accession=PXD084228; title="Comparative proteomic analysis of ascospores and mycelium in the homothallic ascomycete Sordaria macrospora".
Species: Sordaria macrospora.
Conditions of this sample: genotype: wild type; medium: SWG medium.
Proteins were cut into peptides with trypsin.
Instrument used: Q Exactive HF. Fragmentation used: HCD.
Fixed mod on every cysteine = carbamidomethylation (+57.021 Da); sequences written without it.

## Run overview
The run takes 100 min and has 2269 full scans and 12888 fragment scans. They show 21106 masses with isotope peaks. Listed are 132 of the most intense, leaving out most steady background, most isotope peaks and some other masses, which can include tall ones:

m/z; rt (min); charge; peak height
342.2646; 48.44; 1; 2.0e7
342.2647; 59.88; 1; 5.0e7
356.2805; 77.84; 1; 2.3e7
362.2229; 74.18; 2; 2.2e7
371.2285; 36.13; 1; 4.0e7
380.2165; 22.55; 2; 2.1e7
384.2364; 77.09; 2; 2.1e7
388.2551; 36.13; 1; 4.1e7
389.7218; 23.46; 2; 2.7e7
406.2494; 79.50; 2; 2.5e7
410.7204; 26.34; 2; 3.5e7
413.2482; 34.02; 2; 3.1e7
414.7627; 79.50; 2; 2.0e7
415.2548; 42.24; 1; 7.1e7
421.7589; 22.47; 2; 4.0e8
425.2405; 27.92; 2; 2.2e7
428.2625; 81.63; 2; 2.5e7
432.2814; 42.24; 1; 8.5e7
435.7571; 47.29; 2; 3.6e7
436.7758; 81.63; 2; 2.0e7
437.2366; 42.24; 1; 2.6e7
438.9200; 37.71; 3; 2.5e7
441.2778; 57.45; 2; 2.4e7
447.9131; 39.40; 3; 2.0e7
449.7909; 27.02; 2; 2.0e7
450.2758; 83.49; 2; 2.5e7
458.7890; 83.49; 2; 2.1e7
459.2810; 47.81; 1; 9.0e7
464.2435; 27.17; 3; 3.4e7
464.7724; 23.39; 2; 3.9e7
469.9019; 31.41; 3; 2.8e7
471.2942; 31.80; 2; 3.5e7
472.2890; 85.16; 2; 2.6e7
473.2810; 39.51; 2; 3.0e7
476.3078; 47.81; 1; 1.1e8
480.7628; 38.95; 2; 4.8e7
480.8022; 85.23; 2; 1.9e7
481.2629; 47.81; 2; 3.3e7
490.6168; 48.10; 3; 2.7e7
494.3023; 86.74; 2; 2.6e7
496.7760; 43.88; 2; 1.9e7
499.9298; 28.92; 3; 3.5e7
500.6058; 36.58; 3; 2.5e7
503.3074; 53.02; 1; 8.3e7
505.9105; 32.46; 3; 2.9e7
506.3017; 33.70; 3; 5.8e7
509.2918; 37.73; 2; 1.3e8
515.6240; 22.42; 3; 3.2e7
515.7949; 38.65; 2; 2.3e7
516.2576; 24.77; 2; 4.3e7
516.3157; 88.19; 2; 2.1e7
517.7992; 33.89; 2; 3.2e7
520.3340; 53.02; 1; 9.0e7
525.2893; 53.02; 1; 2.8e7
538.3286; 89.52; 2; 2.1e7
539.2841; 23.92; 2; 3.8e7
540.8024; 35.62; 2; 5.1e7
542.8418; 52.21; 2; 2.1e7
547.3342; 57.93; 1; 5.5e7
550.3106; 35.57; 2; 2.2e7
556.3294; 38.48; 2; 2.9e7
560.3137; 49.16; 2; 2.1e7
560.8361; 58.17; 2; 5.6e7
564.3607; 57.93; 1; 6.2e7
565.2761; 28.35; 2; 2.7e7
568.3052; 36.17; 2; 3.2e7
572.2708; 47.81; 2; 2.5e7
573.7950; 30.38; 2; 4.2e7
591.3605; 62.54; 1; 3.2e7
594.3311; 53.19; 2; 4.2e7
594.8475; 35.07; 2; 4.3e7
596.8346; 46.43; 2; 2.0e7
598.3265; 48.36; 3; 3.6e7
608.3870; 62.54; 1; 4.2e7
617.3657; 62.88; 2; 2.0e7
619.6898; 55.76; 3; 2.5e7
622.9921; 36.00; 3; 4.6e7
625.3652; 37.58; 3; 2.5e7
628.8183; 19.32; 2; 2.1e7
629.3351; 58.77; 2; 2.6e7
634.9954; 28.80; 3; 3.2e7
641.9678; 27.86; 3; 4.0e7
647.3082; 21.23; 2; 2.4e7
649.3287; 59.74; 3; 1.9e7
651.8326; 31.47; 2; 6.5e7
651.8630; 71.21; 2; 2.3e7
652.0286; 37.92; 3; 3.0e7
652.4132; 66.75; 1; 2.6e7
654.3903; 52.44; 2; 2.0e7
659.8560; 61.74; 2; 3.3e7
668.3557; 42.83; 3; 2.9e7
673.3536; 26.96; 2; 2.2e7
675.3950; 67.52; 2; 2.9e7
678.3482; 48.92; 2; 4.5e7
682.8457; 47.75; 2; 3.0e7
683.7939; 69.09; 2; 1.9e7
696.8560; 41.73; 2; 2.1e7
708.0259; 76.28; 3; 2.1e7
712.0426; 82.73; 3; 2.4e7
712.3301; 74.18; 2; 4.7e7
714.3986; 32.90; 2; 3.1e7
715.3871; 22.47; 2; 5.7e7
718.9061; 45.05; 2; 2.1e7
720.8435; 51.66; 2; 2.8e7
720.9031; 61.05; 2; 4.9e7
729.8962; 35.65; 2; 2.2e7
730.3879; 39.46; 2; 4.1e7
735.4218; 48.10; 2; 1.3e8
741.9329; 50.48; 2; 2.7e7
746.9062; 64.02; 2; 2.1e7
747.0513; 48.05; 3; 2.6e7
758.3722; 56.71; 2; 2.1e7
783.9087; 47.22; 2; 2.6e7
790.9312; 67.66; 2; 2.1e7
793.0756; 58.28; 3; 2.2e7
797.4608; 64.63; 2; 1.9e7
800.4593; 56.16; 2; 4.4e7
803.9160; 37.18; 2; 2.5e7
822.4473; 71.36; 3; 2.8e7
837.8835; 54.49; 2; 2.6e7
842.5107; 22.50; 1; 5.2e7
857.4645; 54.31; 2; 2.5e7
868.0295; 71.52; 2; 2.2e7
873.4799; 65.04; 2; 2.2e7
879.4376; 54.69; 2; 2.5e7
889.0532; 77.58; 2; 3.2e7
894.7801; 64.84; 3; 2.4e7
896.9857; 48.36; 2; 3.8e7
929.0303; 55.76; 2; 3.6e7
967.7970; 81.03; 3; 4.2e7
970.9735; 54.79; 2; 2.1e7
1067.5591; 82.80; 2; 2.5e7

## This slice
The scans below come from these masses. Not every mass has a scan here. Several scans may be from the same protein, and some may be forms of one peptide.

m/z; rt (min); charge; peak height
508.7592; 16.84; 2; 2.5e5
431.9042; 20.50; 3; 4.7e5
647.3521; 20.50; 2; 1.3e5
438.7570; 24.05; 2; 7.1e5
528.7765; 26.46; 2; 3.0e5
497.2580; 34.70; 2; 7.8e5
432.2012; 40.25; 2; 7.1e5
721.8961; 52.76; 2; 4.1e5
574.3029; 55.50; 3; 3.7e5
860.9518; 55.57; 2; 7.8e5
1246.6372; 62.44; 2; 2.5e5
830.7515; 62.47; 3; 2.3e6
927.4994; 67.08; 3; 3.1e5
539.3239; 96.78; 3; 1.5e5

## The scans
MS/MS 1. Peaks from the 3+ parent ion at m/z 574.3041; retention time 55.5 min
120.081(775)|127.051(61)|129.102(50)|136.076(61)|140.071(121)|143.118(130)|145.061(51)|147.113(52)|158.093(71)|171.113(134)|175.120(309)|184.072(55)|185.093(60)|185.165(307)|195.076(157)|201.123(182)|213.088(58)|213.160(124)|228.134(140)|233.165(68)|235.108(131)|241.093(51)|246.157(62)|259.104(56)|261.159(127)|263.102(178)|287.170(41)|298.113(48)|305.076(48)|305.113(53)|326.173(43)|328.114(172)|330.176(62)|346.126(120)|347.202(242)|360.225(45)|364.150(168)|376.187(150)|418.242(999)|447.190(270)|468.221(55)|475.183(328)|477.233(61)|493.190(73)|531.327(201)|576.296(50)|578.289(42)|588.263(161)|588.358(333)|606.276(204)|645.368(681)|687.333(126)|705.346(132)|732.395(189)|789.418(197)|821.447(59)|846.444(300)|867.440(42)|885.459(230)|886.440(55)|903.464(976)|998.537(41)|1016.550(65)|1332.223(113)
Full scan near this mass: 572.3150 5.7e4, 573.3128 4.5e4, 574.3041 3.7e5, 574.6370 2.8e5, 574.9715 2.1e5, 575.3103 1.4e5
Annotated peaks: 175.120 (y1), 246.157 (y2), 347.202 (y3), 418.242 (y4), 531.327 (y5), 645.368 (y7), 732.395 (y8), 789.418 (y9), 846.444 (y10), 903.464 (y11), 1016.550 (y12), 346.126 (b3), 493.190 (b4), 606.276 (b5), 705.346 (b6), 158.093 (y1-NH3), 330.176 (y3-NH3), 885.459 (y11-H2O), 886.440 (y11-NH3), 998.537 (y12-H2O), 213.088 (b2-H2O), 328.114 (b3-H2O), 475.183 (b4-H2O), 588.263 (b5-H2O), 687.333 (b6-H2O), 127.051 (internal GS-H2O), 143.118 (internal IG-CO), 145.061 (internal GS), 171.113 (internal IG), 185.165 (internal LV-CO), 213.160 (internal LV), 228.134 (internal IGG), 233.165 (internal FL-CO), 235.108 (internal DF-CO), 259.104 (internal GGGS), 261.159 (internal FL), 263.102 (internal DF), 364.150 (internal TDF), 376.187 (internal DFL), 477.233 (internal TDFL), 120.081 (imm F)
Call: ETDFLVIGGGSGGIATAR
Confidence: confident

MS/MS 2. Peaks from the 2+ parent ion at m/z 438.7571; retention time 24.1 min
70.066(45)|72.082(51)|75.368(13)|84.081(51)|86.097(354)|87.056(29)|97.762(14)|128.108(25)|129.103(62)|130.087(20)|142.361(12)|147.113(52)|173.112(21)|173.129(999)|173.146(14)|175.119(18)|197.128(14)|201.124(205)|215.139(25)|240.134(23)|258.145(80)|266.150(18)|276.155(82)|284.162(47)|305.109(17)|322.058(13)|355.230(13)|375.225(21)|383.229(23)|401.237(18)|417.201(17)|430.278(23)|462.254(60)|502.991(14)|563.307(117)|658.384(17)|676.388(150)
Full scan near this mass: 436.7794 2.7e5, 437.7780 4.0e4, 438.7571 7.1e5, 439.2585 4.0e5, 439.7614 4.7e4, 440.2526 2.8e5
Annotated peaks: 147.113 (y1), 276.155 (y2), 375.225 (y3), 462.254 (y4), 563.307 (y5), 676.388 (y6), 201.124 (b2), 129.103 (y1-H2O), 130.087 (y1-NH3), 258.145 (y2-H2O), 658.384 (y6-H2O), 173.129 (a2), 197.128 (internal LT-H2O), 215.139 (internal LT), 401.237 (internal LTSV), 417.201 (internal TSVE), 72.082 (imm V), 84.081 (imm K-NH3), 86.097 (imm L/I)
Call: SLLTSVEK
Confidence: confident

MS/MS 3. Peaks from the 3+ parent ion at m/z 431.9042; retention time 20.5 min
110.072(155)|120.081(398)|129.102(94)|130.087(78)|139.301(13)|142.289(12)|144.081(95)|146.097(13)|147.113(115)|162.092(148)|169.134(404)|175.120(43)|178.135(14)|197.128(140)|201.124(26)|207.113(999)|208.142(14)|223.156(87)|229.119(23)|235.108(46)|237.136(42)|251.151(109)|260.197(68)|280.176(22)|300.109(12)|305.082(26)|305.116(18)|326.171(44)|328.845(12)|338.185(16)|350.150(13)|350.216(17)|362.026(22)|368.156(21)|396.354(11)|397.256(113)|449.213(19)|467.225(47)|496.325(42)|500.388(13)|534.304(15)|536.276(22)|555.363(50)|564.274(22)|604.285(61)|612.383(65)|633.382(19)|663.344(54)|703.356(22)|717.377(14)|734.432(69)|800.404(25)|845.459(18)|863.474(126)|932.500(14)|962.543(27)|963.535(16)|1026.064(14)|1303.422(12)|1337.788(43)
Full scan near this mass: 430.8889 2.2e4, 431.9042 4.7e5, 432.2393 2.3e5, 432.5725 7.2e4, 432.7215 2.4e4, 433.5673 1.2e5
Annotated peaks: 147.113 (y1), 260.197 (y2), 397.256 (y3), 496.325 (y4), 633.382 (y5), 734.432 (y6), 863.474 (y7), 962.543 (y8), 235.108 (b2), 129.102 (y1-H2O), 130.087 (y1-NH3), 845.459 (y7-H2O), 207.113 (a2), 169.134 (internal PV-CO), 197.128 (internal PV), 201.124 (internal VE-CO), 223.156 (internal HI-CO), 229.119 (internal VE), 237.136 (internal HV), 251.151 (internal HI), 326.171 (internal PVE), 338.185 (internal THV), 368.156 (internal ETH), 467.225 (internal VETH), 663.344 (internal PVETHV), 110.072 (imm H), 120.081 (imm F)
Call: SFPVETHVHIK
Confidence: confident

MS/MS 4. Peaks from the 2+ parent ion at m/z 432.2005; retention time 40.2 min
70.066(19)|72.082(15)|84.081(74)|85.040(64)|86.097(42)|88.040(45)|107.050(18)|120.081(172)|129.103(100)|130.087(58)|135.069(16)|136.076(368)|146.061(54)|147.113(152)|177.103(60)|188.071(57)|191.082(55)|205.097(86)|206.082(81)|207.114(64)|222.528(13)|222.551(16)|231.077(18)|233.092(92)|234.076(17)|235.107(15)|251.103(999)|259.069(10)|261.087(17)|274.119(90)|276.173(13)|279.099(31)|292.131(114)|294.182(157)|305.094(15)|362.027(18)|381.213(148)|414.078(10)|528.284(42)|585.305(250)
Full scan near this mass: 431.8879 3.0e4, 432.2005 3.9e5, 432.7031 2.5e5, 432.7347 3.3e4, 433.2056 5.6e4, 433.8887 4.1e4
Annotated peaks: 147.113 (y1), 294.182 (y2), 381.213 (y3), 528.284 (y4), 585.305 (y5), 279.099 (b2), 129.103 (y1-H2O), 130.087 (y1-NH3), 276.173 (y2-H2O), 261.087 (b2-H2O), 88.040 (a1), 251.103 (a2), 177.103 (internal GF-CO), 205.097 (internal GF), 207.114 (internal FS-CO), 235.107 (internal FS), 274.119 (internal GFS-H2O), 292.131 (internal GFS), 84.081 (imm K-NH3), 120.081 (imm F), 136.076 (imm Y)
Call: DYGFSFK
Confidence: confident

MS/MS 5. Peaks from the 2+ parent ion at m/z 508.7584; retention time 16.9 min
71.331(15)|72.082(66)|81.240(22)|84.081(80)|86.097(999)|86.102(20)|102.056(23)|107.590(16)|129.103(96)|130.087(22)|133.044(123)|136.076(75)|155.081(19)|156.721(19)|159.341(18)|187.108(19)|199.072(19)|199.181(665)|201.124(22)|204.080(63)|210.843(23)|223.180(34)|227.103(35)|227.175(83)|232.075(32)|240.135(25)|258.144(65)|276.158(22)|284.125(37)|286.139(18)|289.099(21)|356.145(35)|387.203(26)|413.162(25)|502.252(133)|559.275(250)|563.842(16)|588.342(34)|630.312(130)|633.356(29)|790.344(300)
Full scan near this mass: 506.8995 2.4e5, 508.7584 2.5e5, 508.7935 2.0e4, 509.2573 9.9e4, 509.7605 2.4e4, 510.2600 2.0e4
Annotated peaks: 276.158 (y2), 502.252 (y4), 559.275 (y5), 630.312 (y6), 790.344 (y7), 227.175 (b2), 387.203 (b3), 129.103 (y1-H2O), 130.087 (y1-NH3), 258.144 (y2-H2O), 199.181 (a2), 155.081 (internal GP), 204.080 (internal CA-CO), 227.103 (internal PE), 232.075 (internal CA), 284.125 (internal GPE), 289.099 (internal CAG), 356.145 (internal PEE), 84.081 (imm K-NH3), 86.097 (imm L/I), 102.056 (imm E), 133.044 (imm C(cam))
Call: LICAGPEEK
Confidence: confident

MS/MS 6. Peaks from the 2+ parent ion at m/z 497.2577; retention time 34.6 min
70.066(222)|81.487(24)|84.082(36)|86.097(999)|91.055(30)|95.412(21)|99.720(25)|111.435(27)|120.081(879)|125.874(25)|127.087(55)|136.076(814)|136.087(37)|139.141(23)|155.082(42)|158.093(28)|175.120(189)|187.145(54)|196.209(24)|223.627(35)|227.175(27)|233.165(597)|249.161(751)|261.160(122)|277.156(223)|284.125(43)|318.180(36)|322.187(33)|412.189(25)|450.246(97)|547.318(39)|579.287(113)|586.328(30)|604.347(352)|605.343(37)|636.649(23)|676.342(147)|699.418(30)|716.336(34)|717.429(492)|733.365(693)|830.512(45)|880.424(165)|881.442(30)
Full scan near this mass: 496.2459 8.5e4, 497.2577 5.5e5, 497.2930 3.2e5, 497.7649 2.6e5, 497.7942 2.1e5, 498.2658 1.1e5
Annotated peaks: 175.120 (y1), 322.187 (y2), 450.246 (y3), 579.287 (y4), 676.342 (y5), 733.365 (y6), 880.424 (y7), 261.160 (b2), 318.180 (b3), 158.093 (y1-NH3), 716.336 (y6-NH3), 233.165 (a2), 127.087 (internal GP-CO), 155.082 (internal GP), 284.125 (internal GPE), 70.066 (imm P), 86.097 (imm L/I), 120.081 (imm F)
Call: LFGPEQFR
Confidence: probable

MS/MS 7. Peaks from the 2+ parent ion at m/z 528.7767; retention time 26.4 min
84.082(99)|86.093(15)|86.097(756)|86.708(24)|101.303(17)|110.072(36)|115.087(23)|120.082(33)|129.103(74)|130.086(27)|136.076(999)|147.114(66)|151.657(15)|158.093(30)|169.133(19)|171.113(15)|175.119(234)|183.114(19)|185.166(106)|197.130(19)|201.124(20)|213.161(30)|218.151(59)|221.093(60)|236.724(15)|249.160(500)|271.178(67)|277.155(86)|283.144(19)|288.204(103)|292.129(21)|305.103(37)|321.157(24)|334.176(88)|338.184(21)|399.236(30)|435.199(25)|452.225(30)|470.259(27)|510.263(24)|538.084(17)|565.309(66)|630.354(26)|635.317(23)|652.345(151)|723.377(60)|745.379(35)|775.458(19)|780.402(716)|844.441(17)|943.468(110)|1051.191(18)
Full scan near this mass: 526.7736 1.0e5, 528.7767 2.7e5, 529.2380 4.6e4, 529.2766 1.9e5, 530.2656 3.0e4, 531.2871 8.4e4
Annotated peaks: 175.119 (y1), 338.184 (y2), 452.225 (y3), 565.309 (y4), 652.345 (y5), 723.377 (y6), 780.402 (y7), 943.468 (y8), 277.155 (b2), 334.176 (b3), 158.093 (y1-NH3), 321.157 (y2-NH3), 435.199 (y3-NH3), 635.317 (y5-NH3), 249.160 (a2), 183.114 (internal SL-H2O), 201.124 (internal SL), 221.093 (internal YG), 292.129 (internal YGA), 86.097 (imm L/I), 136.076 (imm Y)
Call: LYGASLNYR
Confidence: confident

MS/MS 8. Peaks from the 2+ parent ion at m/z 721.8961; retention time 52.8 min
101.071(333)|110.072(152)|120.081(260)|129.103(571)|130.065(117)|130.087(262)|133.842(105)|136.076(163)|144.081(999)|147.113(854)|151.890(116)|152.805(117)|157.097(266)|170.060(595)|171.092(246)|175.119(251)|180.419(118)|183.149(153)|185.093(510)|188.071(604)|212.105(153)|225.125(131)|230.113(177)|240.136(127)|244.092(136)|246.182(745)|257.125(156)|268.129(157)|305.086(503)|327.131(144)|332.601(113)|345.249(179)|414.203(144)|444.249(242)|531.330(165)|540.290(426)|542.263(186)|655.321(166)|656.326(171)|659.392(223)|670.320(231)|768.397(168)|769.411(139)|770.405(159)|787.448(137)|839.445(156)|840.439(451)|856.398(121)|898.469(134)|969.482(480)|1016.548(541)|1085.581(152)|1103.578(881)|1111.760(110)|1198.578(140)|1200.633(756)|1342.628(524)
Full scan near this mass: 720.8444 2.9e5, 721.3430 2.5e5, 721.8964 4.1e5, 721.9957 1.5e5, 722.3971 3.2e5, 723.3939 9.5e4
Annotated peaks: 147.113 (y1), 246.182 (y2), 345.249 (y3), 531.330 (y4), 659.392 (y5), 787.448 (y6), 1016.548 (y8), 1103.578 (y9), 1200.633 (y10), 656.326 (b6), 129.103 (y1-H2O), 130.087 (y1-NH3), 898.469 (y7-NH3), 1085.581 (y9-H2O), 225.125 (b2-H2O), 670.320 (internal PSTQQQ), 101.071 (imm Q)
Call: [Acetyl]-SIPSTQQQWVVK
Confidence: probable

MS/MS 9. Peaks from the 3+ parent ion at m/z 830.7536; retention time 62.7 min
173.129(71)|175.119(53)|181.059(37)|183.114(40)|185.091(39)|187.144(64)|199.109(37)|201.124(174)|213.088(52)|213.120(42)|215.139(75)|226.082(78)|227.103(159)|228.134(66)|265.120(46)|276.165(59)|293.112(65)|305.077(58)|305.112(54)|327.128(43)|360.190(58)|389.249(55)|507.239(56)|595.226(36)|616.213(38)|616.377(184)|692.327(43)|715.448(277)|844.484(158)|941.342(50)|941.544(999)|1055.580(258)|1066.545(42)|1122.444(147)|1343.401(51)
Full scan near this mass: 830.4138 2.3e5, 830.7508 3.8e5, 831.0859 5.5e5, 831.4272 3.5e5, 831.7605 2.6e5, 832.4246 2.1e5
Annotated peaks: 175.119 (y1), 276.165 (y2), 389.249 (y3), 616.377 (y5), 715.448 (y6), 844.484 (y7), 941.544 (y8), 1055.580 (y9), 215.139 (b2), 507.239 (b4), 692.327 (b6), 1122.444 (b10), 360.190 (b3-H2O), 187.144 (a2), 173.129 (internal IS-CO), 183.114 (internal IS-H2O), 199.109 (internal PE-CO), 201.124 (internal IS), 227.103 (internal PE), 228.134 (internal LN), 265.120 (internal TY), 293.112 (internal YE)
Call: ITYEGQGEEDISLNPEVNLITR
Confidence: confident

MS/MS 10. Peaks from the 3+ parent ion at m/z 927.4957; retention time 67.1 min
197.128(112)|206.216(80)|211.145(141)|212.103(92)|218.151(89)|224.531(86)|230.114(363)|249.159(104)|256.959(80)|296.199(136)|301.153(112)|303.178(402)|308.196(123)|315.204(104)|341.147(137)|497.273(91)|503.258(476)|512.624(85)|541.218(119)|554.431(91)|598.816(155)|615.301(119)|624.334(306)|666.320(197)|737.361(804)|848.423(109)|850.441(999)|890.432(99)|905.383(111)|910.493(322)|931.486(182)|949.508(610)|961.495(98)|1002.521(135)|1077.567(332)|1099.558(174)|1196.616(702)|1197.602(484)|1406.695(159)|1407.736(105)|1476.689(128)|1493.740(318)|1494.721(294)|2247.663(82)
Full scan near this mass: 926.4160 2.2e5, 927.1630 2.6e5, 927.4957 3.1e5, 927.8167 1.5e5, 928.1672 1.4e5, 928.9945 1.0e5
Annotated peaks: 303.178 (y2), 503.258 (y4), 666.320 (y5), 737.361 (y6), 850.441 (y7), 949.508 (y8), 1077.567 (y9), 1406.695 (y13), 1493.740 (y14), 615.301 (b7), 910.493 (b10), 931.486 (y8-H2O), 1476.689 (y14-NH3), 197.128 (internal PV), 212.103 (internal NP), 230.114 (internal TQ), 296.199 (internal PVV), 301.153 (internal VSGG)
Call: AITGASNPVVLYVSGGNTQVIAYAEQR with an M+2 precursor
Confidence: probable

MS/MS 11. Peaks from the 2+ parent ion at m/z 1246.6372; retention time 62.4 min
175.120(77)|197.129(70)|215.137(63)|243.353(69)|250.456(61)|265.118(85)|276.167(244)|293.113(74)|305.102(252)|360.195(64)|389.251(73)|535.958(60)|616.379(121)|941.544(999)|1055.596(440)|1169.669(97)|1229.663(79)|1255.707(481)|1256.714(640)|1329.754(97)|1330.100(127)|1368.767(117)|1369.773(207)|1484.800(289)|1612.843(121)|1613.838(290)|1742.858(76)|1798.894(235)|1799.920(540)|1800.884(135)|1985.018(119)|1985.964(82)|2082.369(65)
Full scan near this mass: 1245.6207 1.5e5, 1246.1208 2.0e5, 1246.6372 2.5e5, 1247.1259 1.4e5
Annotated peaks: 175.120 (y1), 276.167 (y2), 389.251 (y3), 616.379 (y5), 941.544 (y8), 1055.596 (y9), 1255.707 (y11), 1368.767 (y12), 1612.843 (y14), 1798.894 (y16), 215.137 (b2), 197.129 (b2-H2O), 360.195 (b3-H2O), 265.118 (internal TY), 293.113 (internal YE), 1256.714 (y11 isotope), 1369.773 (y12 isotope), 1613.838 (y14 isotope)
Call: ITYEGQGEEDISLNPEVNLITR with an M+2 precursor
Confidence: possible
Could also be: ITYEGQGEEDISLN[Deamidated]PEVNLITR with an M+1 precursor [unlikely]

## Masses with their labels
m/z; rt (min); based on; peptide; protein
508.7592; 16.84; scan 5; LICAGPEEK; Glutathione reductase (A0A8S8ZM05)
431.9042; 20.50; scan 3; SFPVETHVHIK; Homoserine kinase (A0A8S8ZLQ3)
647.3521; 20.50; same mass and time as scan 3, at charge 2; SFPVETHVHIK; Homoserine kinase (A0A8S8ZLQ3)
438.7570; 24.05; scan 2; SLLTSVEK; Glutathione reductase (A0A8S8ZM05)
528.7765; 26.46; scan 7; LYGASLNYR; Enoyl reductase (ER) domain-containing protein (A0A8S8ZHV9)
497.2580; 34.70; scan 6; LFGPEQFR; Glutathione reductase (A0A8S8ZM05)
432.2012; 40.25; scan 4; DYGFSFK; Glutathione reductase (A0A8S8ZM05)
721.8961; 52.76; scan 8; [Acetyl]-SIPSTQQQWVVK; Enoyl reductase (ER) domain-containing protein (A0A8S8ZHV9)
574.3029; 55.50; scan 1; ETDFLVIGGGSGGIATAR; Glutathione reductase (A0A8S8ZM05)
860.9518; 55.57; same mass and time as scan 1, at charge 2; ETDFLVIGGGSGGIATAR; Glutathione reductase (A0A8S8ZM05)
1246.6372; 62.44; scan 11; ITYEGQGEEDISLNPEVNLITR with an M+2 precursor (uncertain); Homoserine kinase (A0A8S8ZLQ3)
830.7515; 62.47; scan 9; ITYEGQGEEDISLNPEVNLITR; Homoserine kinase (A0A8S8ZLQ3)
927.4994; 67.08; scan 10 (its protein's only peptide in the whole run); AITGASNPVVLYVSGGNTQVIAYAEQR with an M+2 precursor; N(6)-L-threonylcarbamoyladenine synthase (A0A8S9A076) (rests on one peptide)
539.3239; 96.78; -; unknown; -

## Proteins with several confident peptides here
- Scans 1, 2, 4, 5 and 6: 5 peptides of Glutathione reductase (SMACR_04094, A0A8S8ZM05). These scans cover residues 42-59, 107-113, 274-281, 374-381 and 446-454 of its 503 residues.
- Scans 3, 9 and 11: 2 peptides of Homoserine kinase (SMACR_07850, A0A8S8ZLQ3). These scans cover residues 58-79 and 92-102 of its 359 residues.
- Scans 7 and 8: 2 peptides of Enoyl reductase (ER) domain-containing protein (SMACR_08655, A0A8S8ZHV9). These scans cover residues 2-13 and 41-49 of its 338 residues.